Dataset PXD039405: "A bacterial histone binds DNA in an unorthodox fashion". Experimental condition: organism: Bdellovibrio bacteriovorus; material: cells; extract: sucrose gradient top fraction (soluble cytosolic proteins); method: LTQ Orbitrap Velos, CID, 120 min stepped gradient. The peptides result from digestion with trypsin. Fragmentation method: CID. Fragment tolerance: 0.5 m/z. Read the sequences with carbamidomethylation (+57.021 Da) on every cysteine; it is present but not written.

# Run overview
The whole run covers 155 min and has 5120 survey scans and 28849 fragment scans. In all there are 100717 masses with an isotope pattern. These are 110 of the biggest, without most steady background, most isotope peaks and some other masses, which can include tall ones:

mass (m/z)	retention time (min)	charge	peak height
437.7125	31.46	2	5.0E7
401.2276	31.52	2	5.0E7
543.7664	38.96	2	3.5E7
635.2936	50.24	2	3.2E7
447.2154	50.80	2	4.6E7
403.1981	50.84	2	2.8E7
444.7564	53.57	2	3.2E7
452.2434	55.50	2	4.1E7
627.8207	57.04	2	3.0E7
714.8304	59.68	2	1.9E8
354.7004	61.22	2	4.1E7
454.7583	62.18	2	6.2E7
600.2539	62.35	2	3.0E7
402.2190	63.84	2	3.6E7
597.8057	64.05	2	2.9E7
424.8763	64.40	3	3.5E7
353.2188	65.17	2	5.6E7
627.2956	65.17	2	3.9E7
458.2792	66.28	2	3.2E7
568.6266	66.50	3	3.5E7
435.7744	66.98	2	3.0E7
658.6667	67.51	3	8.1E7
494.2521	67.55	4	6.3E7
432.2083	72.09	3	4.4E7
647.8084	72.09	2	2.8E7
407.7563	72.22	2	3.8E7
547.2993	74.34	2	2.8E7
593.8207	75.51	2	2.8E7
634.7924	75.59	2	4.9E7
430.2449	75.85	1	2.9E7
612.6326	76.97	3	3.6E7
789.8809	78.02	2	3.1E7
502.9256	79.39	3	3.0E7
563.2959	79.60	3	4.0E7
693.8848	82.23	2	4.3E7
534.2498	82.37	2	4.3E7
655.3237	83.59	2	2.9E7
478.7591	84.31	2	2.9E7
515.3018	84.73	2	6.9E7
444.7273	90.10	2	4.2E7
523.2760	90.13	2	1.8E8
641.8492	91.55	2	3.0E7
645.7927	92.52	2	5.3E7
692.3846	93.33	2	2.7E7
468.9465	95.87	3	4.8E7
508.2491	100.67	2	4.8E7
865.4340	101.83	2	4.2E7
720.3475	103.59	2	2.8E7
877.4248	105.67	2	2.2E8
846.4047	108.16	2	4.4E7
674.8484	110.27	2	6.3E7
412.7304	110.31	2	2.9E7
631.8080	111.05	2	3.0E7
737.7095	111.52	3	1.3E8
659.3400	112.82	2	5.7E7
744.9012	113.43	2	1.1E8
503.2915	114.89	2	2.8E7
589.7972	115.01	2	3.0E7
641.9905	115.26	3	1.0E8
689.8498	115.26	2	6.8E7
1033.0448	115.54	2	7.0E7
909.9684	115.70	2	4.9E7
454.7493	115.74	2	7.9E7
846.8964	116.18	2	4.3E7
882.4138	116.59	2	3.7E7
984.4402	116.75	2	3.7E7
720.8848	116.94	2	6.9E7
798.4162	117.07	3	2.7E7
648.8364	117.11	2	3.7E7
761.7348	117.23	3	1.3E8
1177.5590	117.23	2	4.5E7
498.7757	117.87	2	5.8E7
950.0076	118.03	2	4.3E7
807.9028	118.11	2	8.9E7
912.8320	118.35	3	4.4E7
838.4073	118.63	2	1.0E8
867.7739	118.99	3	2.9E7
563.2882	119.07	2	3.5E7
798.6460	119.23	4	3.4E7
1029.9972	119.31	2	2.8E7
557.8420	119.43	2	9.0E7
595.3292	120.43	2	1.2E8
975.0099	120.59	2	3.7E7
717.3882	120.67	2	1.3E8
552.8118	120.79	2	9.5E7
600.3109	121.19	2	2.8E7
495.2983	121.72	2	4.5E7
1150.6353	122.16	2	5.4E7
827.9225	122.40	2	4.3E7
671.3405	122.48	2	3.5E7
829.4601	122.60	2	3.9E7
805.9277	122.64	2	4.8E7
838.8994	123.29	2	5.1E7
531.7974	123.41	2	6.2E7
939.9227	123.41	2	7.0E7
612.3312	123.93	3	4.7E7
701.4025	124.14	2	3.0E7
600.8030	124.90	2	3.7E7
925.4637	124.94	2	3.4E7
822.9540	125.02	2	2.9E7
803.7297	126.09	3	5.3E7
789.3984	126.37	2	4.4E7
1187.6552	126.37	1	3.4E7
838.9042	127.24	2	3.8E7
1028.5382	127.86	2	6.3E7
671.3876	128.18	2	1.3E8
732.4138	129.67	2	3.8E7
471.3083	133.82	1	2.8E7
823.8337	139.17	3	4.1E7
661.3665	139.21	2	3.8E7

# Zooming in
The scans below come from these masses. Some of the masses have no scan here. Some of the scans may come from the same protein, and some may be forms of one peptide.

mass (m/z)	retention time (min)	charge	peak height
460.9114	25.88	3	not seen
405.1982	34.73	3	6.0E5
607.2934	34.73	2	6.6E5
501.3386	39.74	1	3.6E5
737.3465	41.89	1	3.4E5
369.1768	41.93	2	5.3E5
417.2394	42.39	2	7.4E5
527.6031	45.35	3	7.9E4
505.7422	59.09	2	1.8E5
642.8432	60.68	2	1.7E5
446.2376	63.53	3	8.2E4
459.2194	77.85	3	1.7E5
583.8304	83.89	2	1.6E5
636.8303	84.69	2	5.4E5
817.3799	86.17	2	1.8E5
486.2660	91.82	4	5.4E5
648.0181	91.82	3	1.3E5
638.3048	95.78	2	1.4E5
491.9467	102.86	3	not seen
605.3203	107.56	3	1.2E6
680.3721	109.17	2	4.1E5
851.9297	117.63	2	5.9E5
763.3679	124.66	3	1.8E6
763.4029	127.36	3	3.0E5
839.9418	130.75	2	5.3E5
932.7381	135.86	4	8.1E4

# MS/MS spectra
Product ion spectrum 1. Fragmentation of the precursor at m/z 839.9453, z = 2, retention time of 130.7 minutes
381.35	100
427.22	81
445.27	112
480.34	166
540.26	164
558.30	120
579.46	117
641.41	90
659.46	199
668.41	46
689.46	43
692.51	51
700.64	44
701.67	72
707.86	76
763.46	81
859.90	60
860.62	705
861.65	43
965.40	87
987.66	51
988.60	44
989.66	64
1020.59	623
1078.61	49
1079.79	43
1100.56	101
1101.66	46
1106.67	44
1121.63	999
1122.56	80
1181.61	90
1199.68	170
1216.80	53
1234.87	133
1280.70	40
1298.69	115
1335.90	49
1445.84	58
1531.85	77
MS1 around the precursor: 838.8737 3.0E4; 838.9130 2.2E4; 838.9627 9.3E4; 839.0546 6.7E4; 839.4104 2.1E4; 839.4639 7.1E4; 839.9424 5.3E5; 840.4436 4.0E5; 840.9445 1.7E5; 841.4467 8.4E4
Candidates:
1. DIDTLTCPALVVFSK, very high, 99%
Labelled peaks: 1121.63 -> y10, 860.62 -> y8, 1020.59 -> y9, 659.46 -> b6, 1199.68 -> b11, 480.34 -> y4, 540.26 -> b5-H2O, 1234.87 -> y11, 558.30 -> b5, 579.46 -> y5, 1298.69 -> b12, 445.27 -> b4, 1100.56 -> b10, 381.35 -> y3, 641.41 -> b6-H2O, 1181.61 -> b11-H2O, 427.22 -> b4-H2O, 763.46 -> y7, 1122.56 -> y10 M+1, 1445.84 -> b13, 1216.80 -> y11-H2O, 987.66 -> b9, 692.51 -> y6, 1335.90 -> y12, 1101.66 -> b10 M+1, 668.41 -> y12^2+, 861.65 -> y8 M+1, 1280.70 -> b12-H2O

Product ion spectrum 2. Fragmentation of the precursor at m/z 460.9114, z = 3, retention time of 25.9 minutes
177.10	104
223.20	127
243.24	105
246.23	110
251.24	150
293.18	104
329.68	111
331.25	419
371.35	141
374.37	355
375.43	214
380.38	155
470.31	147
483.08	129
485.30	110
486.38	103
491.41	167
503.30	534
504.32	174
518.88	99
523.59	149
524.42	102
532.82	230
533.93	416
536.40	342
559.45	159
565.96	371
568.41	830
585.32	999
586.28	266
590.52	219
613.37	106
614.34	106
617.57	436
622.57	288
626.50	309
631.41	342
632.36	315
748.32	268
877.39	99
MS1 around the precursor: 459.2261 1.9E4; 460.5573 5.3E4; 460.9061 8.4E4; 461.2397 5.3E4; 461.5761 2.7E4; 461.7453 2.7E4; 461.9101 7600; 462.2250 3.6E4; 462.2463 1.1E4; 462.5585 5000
Candidates:
1. HIM[+15.9949]QSHGGTVAVK, high, 90%
Labelled peaks: 568.41 -> b11^2+, 617.57 -> b12^2+, 565.96 -> y11^2+, 631.41 -> y7, 622.57 -> y12^2+, 532.82 -> b10^2+, 559.45 -> b11-H2O^2+, 251.24 -> b2, 223.20 -> a2, 246.23 -> y2

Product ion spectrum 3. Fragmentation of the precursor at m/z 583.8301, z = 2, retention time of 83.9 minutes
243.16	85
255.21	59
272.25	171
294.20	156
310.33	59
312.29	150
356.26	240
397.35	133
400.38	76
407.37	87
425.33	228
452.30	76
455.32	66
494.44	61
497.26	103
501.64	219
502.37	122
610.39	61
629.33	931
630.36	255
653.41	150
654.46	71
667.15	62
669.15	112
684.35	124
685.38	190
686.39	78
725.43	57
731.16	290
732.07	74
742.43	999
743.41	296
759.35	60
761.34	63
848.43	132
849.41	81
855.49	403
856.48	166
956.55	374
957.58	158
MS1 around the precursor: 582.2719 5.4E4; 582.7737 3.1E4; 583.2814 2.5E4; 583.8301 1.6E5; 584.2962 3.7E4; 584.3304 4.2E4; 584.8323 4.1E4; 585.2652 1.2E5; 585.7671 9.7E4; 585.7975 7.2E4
Candidates:
1. LPTLIDNQPR, very high, 99%
Labelled peaks: 742.43 -> y6, 629.33 -> y5, 855.49 -> y7, 956.55 -> y8, 743.41 -> y6 M+1, 630.36 -> y5 M+1, 425.33 -> b4, 272.25 -> y2, 856.48 -> y7 M+1, 957.58 -> y8 M+1, 294.20 -> b3-H2O, 312.29 -> b3, 653.41 -> b6, 397.35 -> a4, 497.26 -> y4-NH3, 407.37 -> b4-H2O, 400.38 -> y3, 654.46 -> b6 M+1, 255.21 -> y2-NH3, 725.43 -> y6-NH3

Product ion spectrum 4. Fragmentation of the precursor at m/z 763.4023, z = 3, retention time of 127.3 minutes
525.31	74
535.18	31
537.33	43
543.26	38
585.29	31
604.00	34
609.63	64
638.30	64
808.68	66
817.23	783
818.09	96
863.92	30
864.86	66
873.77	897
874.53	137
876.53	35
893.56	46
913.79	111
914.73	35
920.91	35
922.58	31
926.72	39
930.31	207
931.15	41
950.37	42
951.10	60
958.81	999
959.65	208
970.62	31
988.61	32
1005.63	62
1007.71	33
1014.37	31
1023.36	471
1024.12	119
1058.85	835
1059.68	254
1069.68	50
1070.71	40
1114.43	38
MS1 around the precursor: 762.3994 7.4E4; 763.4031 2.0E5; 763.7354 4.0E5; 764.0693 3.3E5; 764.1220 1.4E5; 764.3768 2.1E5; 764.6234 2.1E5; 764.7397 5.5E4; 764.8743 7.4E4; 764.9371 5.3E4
Candidates:
1. ATAEGLILTSYVFNELM[+15.9949]SGKK, very high, 99%
Labelled peaks: 958.81 -> y17^2+, 873.77 -> y15^2+, 1058.85 -> y19^2+, 817.23 -> y14^2+, 1023.36 -> y18^2+, 930.31 -> y16^2+, 525.31 -> b6-H2O, 638.30 -> b7-H2O, 1069.68 -> y9, 1070.71 -> y9 M+1, 543.26 -> b6, 922.58 -> y8

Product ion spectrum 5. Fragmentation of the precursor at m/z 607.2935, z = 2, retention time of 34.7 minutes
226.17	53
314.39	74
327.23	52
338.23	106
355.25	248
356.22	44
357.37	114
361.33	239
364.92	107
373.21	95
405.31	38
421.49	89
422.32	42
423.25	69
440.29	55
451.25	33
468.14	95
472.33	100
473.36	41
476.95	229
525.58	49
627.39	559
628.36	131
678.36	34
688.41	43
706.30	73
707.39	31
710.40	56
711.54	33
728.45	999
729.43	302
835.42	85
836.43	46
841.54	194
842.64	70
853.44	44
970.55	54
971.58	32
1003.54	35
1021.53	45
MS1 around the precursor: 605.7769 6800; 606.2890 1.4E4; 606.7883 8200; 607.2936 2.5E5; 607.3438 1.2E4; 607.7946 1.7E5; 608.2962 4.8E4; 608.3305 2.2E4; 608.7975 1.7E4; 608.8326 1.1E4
Candidates:
1. ENEITHESVR, very high, 99%
Labelled peaks: 728.45 -> y6, 627.39 -> y5, 729.43 -> y6 M+1, 355.25 -> b3-H2O, 361.33 -> y3, 476.95 -> y8-H2O^2+, 841.54 -> y7, 628.36 -> y5 M+1, 364.92 -> y6^2+, 472.33 -> y4-H2O, 373.21 -> b3, 468.14 -> b4-H2O, 421.49 -> y7^2+, 835.42 -> b7-H2O, 314.39 -> y5^2+, 706.30 -> b6-H2O, 842.64 -> y7 M+1, 710.40 -> y6-H2O, 970.55 -> y8, 226.17 -> b2-H2O, 1021.53 -> b9-H2O, 853.44 -> b7, 711.54 -> y6-H2O M+1, 971.58 -> y8 M+1

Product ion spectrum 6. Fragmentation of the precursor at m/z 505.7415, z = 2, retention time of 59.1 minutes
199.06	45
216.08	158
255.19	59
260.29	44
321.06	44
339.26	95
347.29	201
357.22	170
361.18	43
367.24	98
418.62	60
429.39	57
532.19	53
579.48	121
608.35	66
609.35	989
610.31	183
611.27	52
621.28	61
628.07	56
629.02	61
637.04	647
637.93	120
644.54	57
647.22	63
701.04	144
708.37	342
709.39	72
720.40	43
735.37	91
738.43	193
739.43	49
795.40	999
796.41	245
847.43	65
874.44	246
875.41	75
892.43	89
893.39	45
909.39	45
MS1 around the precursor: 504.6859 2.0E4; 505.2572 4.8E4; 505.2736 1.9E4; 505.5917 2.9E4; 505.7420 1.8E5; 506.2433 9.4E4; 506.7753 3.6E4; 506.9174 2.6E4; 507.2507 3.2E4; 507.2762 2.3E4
Candidates:
1. TNGEFDSLK, high, 95%
Labelled peaks: 795.40 -> y7, 609.35 -> y5, 796.41 -> y7 M+1, 347.29 -> y3, 738.43 -> y6, 610.31 -> y5 M+1, 216.08 -> b2, 892.43 -> y8-NH3, 847.43 -> b8-NH3, 647.22 -> b6-NH3, 255.19 -> b3-H2O, 532.19 -> b5-NH3, 739.43 -> y6 M+1, 893.39 -> y8-NH3 M+1, 909.39 -> y8, 199.06 -> b2-NH3, 260.29 -> y2, 720.40 -> y6-H2O

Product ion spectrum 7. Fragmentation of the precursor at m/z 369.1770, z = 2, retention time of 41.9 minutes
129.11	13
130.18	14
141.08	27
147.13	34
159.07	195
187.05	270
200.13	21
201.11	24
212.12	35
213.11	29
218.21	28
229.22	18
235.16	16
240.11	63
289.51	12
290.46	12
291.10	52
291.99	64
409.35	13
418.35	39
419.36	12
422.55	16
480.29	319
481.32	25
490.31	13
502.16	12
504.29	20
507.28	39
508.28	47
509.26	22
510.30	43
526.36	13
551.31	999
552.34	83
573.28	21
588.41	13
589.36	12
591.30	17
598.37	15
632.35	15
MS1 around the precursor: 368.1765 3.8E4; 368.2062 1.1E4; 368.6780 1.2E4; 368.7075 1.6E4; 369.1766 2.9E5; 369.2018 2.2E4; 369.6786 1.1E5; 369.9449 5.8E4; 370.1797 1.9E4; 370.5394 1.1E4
Candidates:
1. DAADFAK, high, 95%
Labelled peaks: 551.31 -> y5, 480.29 -> y4, 187.05 -> b2, 159.07 -> a2, 552.34 -> y5 M+1, 240.11 -> b3-H2O, 147.13 -> y1, 218.21 -> y2, 481.32 -> y4 M+1, 201.11 -> y2-NH3, 200.13 -> y2-H2O, 573.28 -> b6-H2O

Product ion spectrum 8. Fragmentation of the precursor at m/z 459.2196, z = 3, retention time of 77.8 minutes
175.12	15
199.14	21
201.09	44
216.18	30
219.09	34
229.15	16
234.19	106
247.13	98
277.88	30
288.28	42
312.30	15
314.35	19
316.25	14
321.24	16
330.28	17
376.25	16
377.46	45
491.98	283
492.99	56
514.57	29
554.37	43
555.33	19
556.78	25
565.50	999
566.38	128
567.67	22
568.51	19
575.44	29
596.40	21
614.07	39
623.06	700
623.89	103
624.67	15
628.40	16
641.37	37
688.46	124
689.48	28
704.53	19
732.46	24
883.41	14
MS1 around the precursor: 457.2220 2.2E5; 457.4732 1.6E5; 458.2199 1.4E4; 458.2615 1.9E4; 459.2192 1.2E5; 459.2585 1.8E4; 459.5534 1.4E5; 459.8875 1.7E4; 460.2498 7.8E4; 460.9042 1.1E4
Candidates:
1. MDFVGNASHELR, very high, 99%
Labelled peaks: 565.50 -> y10^2+, 623.06 -> y11^2+, 491.98 -> y9^2+, 247.13 -> b2, 554.37 -> y4, 288.28 -> y2, 641.37 -> y5, 219.09 -> a2, 277.88 -> y4^2+, 555.33 -> y4 M+1

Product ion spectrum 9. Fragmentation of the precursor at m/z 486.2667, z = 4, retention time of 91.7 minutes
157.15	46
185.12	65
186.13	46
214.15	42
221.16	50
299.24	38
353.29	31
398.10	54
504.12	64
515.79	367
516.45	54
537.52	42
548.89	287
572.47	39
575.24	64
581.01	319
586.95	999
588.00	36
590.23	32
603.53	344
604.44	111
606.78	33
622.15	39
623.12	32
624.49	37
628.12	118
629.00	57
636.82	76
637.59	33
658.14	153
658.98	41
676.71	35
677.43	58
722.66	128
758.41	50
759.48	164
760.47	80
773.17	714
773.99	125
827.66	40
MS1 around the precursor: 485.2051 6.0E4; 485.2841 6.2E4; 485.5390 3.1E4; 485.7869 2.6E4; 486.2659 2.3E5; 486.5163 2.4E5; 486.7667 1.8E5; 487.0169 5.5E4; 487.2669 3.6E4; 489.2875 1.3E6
Candidates:
1. ALNVTEAAVHFDGITAGKK, very high, 99%
Labelled peaks: 586.95 -> y11^2+, 773.17 -> y15^2+, 515.79 -> y15^3+, 548.89 -> y16^3+, 658.14 -> y13^2+, 722.66 -> y14^2+, 628.12 -> b6, 185.12 -> b2, 504.12 -> y5, 629.00 -> b6 M+1, 398.10 -> b4, 157.15 -> a2, 622.15 -> y12^2+

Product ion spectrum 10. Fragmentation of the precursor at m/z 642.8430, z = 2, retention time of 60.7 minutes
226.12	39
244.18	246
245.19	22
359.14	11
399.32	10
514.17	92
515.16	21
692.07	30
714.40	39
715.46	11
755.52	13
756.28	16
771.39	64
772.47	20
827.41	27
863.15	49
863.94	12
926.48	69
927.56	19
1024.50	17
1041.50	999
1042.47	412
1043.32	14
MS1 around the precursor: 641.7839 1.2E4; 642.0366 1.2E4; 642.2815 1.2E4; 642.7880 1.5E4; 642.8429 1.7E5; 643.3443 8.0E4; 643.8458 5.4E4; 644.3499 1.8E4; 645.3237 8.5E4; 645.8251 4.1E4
Candidates:
1. RIEDAELVDPK, very high, 99%
Labelled peaks: 1041.50 -> b9, 1042.47 -> b9 M+1, 244.18 -> y2, 514.17 -> b4, 926.48 -> b8, 771.39 -> y7, 226.12 -> y2-H2O, 714.40 -> b6, 827.41 -> b7, 515.16 -> b4 M+1, 772.47 -> y7 M+1, 927.56 -> b8 M+1, 1024.50 -> b9-NH3, 715.46 -> b6 M+1, 359.14 -> y3

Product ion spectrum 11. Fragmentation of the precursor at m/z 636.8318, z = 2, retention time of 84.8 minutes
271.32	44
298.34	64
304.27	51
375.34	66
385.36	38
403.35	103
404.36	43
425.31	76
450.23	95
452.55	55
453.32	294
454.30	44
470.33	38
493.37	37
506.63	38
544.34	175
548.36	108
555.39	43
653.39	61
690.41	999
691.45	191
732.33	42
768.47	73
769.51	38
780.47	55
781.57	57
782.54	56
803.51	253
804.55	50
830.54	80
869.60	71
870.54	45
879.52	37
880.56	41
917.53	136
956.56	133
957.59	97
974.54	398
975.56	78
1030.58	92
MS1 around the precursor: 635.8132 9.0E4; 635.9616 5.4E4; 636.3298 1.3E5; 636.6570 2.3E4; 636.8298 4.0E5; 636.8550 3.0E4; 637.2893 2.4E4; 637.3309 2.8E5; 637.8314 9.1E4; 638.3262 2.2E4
Candidates:
1. GGALGNISAEVER, very high, 99%
Labelled peaks: 690.41 -> y6, 974.54 -> y9, 453.32 -> b6-NH3, 803.51 -> y7, 691.45 -> y6 M+1, 544.34 -> y10^2+, 917.53 -> y8, 956.56 -> y9-H2O, 403.35 -> y3, 957.59 -> y9-H2O M+1, 450.23 -> y8-H2O^2+, 975.56 -> y9 M+1, 653.39 -> b8-NH3, 304.27 -> y2, 804.55 -> y7 M+1, 454.30 -> b6-NH3 M+1, 271.32 -> a4, 555.39 -> a7, 385.36 -> y3-H2O, 470.33 -> b6

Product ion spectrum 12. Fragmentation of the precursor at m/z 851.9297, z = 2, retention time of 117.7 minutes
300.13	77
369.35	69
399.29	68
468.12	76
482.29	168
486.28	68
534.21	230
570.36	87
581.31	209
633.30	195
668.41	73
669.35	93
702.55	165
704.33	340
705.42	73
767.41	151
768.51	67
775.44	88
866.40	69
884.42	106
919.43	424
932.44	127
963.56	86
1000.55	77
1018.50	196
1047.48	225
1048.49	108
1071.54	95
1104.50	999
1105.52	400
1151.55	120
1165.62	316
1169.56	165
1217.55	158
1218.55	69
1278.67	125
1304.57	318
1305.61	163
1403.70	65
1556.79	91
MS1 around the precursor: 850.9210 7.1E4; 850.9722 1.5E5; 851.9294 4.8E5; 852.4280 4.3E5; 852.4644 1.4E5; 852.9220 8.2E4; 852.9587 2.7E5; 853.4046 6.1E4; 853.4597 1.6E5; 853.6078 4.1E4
Candidates:
1. DAIVSIGDIDAVNSGEK, very high, 99%
Labelled peaks: 1104.50 -> y11, 1105.52 -> y11 M+1, 704.33 -> y7, 1304.57 -> y13, 534.21 -> y5, 1047.48 -> y10, 581.31 -> b6-H2O, 633.30 -> y6, 702.55 -> y14^2+, 1169.56 -> b12, 1305.61 -> y13 M+1, 1217.55 -> y12, 932.44 -> y9, 1151.55 -> b12-H2O, 1048.49 -> y10 M+1, 884.42 -> b9, 1556.79 -> b16, 300.13 -> b3, 468.12 -> b5-H2O, 705.42 -> y7 M+1, 1218.55 -> y12 M+1, 866.40 -> b9-H2O, 399.29 -> b4, 486.28 -> b5, 1403.70 -> y14

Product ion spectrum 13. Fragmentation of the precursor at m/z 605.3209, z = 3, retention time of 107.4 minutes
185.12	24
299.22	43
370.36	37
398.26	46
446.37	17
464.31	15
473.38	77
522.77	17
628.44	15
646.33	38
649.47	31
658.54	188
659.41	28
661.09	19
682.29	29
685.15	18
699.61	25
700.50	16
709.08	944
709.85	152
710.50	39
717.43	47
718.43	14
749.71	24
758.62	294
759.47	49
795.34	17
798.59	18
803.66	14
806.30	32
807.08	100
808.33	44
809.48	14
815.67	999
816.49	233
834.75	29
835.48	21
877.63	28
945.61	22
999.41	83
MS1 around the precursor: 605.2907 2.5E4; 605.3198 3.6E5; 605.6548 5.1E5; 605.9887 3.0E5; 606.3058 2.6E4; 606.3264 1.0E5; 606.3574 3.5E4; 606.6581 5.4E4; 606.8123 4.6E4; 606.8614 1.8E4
Compared with scan 9, the neutral mass is about 128.10 Da lighter. The peaks in common include that scan's b2 and b4. Moved by the same mass, divided by the ion's charge: that scan's y14^2+ to 658.54 (y13^2+ here), y15^2+ to 709.08 (y14^2+ here).
Candidates:
1. ALNVTEAAVHFDGITAGK, very high, 99%
Labelled peaks: 815.67 -> y16^2+, 709.08 -> y14^2+, 758.62 -> y15^2+, 658.54 -> y13^2+, 473.38 -> y9^2+, 398.26 -> b4, 808.33 -> y8, 299.22 -> b3, 370.36 -> a4, 649.47 -> y13-H2O^2+, 682.29 -> b7-NH3, 834.75 -> b17^2+, 185.12 -> b2, 945.61 -> y9, 809.48 -> y8 M+1

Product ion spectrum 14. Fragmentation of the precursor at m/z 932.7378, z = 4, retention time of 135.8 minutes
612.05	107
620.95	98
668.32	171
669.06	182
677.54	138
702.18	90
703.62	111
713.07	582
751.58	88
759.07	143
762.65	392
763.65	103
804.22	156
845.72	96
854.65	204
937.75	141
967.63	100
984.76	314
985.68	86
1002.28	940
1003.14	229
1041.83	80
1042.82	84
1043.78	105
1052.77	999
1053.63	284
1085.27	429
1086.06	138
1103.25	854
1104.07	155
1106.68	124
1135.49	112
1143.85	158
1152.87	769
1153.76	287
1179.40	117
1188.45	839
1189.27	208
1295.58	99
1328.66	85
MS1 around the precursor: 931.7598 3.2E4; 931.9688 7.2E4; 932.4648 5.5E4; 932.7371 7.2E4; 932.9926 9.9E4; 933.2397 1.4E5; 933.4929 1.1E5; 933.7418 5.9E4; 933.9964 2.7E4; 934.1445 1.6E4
Candidates:
1. RFDPADQPIVTLAVTTELDEGAAYDLANEVIKPR, high, 90%
Labelled peaks: 1052.77 -> y19^2+, 1002.28 -> y18^2+, 1103.25 -> y20^2+, 1188.45 -> y22^2+, 1152.87 -> y21^2+, 713.07 -> b13^2+, 762.65 -> b14^2+, 984.76 -> b18^2+, 759.07 -> y14^2+, 937.75 -> y17^2+, 677.54 -> b12^2+, 1106.68 -> b20^2+, 1135.49 -> b21^2+, 1295.58 -> y24^2+, 620.95 -> b11^2+, 702.18 -> b6 or y19^3+

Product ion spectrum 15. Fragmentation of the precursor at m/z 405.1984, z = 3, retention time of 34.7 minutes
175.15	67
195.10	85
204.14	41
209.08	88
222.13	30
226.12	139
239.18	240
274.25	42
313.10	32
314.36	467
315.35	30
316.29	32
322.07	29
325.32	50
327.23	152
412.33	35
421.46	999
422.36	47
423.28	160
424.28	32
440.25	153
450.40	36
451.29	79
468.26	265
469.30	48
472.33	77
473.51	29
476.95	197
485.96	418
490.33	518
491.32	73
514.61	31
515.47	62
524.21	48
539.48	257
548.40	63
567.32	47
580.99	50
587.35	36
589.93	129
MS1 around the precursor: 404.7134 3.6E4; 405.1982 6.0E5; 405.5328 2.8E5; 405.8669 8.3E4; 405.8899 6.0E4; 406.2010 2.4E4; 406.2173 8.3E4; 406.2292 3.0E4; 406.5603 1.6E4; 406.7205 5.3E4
Candidates:
1. ENEITHESVR, very high, 99%
Labelled peaks: 421.46 -> y7^2+, 490.33 -> y4, 314.36 -> y5^2+, 485.96 -> y8^2+, 468.26 -> b4-H2O, 476.95 -> y8-H2O^2+, 226.12 -> b2-H2O, 491.32 -> y4 M+1, 175.15 -> y1, 274.25 -> y2, 587.35 -> b5

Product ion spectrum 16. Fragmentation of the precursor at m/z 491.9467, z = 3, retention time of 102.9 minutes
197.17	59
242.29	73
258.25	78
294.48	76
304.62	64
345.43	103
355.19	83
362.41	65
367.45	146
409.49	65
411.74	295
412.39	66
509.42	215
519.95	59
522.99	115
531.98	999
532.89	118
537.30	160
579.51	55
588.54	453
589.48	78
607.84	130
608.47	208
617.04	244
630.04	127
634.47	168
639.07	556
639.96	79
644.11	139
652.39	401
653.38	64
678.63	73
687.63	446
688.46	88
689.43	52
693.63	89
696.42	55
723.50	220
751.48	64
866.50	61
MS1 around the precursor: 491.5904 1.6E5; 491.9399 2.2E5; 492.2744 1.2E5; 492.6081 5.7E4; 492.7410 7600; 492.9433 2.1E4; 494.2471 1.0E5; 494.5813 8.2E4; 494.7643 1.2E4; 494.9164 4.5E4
Candidates:
1. KIPGLVDVDTNFR, high, 90%
Labelled peaks: 652.39 -> y5, 411.74 -> b8^2+, 617.04 -> y11^2+, 723.50 -> b7, 509.42 -> b5, 608.47 -> b6, 537.30 -> y4, 367.45 -> y6-H2O^2+, 607.84 -> y11-H2O^2+, 242.29 -> b2, 362.41 -> b7^2+, 751.48 -> y6, 653.38 -> y5 M+1, 866.50 -> y7, 519.95 -> b10^2+

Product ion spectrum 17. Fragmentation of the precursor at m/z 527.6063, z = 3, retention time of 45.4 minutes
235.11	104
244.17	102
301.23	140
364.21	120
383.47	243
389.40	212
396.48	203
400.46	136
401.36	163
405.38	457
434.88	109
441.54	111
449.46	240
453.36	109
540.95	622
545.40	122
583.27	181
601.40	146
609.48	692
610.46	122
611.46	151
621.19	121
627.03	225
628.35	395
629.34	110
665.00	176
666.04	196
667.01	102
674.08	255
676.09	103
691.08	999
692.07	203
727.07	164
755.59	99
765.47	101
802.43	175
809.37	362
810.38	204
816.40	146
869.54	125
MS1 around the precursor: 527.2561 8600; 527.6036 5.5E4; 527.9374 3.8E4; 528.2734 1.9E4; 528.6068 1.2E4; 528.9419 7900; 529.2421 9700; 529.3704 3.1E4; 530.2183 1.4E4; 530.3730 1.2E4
Candidates:
1. AEYHALMHVERPK, very high, 99%
Labelled peaks: 691.08 -> y11^2+, 609.48 -> y10^2+, 540.95 -> y9^2+, 628.35 -> y5, 383.47 -> y6^2+, 611.46 -> y5-NH3, 816.40 -> b7, 364.21 -> b3, 629.34 -> y5 M+1, 244.17 -> y2, 765.47 -> y6, 755.59 -> y12^2+

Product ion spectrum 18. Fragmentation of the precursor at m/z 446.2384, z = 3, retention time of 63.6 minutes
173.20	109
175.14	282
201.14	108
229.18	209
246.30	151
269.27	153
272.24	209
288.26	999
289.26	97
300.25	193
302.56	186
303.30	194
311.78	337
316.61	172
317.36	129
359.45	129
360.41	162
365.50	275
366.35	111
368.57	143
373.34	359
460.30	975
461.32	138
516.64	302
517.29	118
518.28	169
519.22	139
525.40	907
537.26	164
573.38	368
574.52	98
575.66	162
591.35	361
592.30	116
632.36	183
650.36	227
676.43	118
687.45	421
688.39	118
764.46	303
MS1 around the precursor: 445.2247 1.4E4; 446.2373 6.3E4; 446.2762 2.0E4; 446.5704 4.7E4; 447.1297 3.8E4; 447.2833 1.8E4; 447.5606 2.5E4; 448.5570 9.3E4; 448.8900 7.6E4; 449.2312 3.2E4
Candidates: no confident match

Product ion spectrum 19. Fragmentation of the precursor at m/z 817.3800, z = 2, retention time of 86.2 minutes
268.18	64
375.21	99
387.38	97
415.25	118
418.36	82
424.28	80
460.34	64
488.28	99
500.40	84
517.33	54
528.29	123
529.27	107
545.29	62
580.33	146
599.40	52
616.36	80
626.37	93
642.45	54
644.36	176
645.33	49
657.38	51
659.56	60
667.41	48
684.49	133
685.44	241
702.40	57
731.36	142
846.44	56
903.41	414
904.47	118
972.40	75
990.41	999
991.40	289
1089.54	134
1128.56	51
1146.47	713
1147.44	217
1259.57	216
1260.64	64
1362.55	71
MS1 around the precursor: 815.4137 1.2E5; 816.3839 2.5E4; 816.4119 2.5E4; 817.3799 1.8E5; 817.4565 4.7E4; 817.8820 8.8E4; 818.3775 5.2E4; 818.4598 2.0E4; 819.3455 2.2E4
Candidates: unassigned

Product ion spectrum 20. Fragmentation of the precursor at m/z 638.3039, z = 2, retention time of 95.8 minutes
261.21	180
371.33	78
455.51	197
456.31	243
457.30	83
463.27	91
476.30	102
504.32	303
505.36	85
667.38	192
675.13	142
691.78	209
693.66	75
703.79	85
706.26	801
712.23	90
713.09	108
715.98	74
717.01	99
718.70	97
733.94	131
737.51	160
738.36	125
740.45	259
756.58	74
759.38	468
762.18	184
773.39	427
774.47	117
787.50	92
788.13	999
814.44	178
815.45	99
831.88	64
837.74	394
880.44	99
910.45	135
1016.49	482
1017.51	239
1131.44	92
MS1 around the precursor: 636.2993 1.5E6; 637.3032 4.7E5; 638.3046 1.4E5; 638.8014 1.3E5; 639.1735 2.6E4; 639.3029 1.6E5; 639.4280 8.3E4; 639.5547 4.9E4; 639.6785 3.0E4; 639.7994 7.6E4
Candidates: not identified

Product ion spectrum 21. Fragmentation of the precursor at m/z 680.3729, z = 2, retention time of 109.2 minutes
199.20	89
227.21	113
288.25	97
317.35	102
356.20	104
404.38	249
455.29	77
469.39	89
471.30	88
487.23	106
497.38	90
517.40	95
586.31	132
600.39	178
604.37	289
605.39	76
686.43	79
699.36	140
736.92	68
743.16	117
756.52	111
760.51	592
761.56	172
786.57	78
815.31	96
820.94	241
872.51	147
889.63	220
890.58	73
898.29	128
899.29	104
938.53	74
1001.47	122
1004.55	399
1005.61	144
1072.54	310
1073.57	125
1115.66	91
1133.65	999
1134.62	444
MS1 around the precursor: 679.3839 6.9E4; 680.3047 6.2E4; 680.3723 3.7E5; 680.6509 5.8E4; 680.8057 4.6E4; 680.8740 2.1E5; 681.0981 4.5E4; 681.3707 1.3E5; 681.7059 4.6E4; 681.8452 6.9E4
Candidates:
1. LIEDEVGSISGLK, very high, 99%
Labelled peaks: 1133.65 -> y11, 760.51 -> y8, 1134.62 -> y11 M+1, 1004.55 -> y10, 604.37 -> y6, 404.38 -> y4, 889.63 -> y9, 600.39 -> b5, 761.56 -> y8 M+1, 872.51 -> y9-NH3, 1005.61 -> y10 M+1, 699.36 -> b6, 227.21 -> b2, 756.52 -> b7, 356.20 -> b3, 317.35 -> y3, 517.40 -> y5, 1115.66 -> y11-H2O, 199.20 -> a2, 471.30 -> b4, 605.39 -> y6 M+1, 938.53 -> b9-H2O, 890.58 -> y9 M+1

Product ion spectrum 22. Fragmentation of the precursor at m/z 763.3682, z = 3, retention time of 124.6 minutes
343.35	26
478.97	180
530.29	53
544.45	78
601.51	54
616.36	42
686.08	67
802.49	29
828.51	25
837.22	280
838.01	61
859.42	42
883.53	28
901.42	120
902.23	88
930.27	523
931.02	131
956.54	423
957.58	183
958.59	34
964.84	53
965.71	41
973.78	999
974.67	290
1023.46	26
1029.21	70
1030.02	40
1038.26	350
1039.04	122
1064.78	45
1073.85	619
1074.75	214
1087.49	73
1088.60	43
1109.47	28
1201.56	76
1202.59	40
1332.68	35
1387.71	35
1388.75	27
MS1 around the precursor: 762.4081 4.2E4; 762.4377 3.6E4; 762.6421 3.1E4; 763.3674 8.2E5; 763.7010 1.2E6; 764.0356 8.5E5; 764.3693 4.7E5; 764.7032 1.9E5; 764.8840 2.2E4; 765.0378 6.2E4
Candidates:
1. AAAESGEWVWNMPLTDFHVK, very high, 99%
Labelled peaks: 973.78 -> y16^2+, 1073.85 -> y18^2+, 930.27 -> y15^2+, 956.54 -> y8, 1038.26 -> y17^2+, 837.22 -> y13^2+, 957.58 -> y8 M+1, 478.97 -> y8^2+, 901.42 -> b9, 902.23 -> b9 M+1, 530.29 -> y4, 859.42 -> y7, 616.36 -> b7, 1332.68 -> b12, 1387.71 -> y11, 802.49 -> b8, 1388.75 -> y11 M+1

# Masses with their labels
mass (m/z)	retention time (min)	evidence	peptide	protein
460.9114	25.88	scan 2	HIM[+15.9949]QSHGGTVAVK	phoR
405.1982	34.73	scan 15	ENEITHESVR	pepA
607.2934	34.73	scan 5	ENEITHESVR	pepA
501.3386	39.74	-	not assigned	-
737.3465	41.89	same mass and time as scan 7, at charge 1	DAADFAK	pepA
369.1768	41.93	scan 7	DAADFAK	pepA
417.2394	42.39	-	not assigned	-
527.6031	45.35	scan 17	AEYHALMHVERPK	greB
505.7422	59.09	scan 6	TNGEFDSLK	nolG
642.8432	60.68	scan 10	RIEDAELVDPK	greB
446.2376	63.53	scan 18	not assigned	-
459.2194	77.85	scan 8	MDFVGNASHELR	phoR
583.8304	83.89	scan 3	LPTLIDNQPR	phoR
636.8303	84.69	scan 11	GGALGNISAEVER	nolG
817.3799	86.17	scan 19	not assigned	-
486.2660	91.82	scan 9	ALNVTEAAVHFDGITAGKK	pepA
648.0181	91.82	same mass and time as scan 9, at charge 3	ALNVTEAAVHFDGITAGKK	pepA
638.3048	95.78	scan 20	not assigned	-
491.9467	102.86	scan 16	KIPGLVDVDTNFR	nolG
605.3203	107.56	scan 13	ALNVTEAAVHFDGITAGK	pepA
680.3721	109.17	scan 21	LIEDEVGSISGLK	nolG
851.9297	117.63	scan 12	DAIVSIGDIDAVNSGEK	nolG
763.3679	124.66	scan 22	AAAESGEWVWNMPLTDFHVK	pepA
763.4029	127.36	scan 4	ATAEGLILTSYVFNELM[+15.9949]SGKK	pepA
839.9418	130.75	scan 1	DIDTLTCPALVVFSK	pepA
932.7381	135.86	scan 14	RFDPADQPIVTLAVTTELDEGAAYDLANEVIKPR	nolG

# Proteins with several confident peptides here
- Scans 1, 4, 5, 7, 9, 13, 15 and 22: 7 peptides of Probable cytosol aminopeptidase (pepA, Q6MH10). These scans cover residues 9-23, 81-90, 102-148 and 404-423 of its 500 residues.
- Scans 2, 3 and 8: 3 peptides of histidine kinase (phoR, Q6MP47). These scans cover residues 207-216, 254-265 and 448-460 of its 477 residues.
- Scans 6, 11, 12, 14, 16 and 21: 6 peptides of NolG efflux transporter (nolG, Q6MM46). These scans cover residues 66-78, 130-163, 229-237, 649-665, 692-704 and 817-829 of its 1033 residues.
- Scans 10 and 17: 2 peptides of Transcription elongation factor GreB (greB, Q6MNW1). These scans cover residues 43-55 and 95-105 of its 183 residues.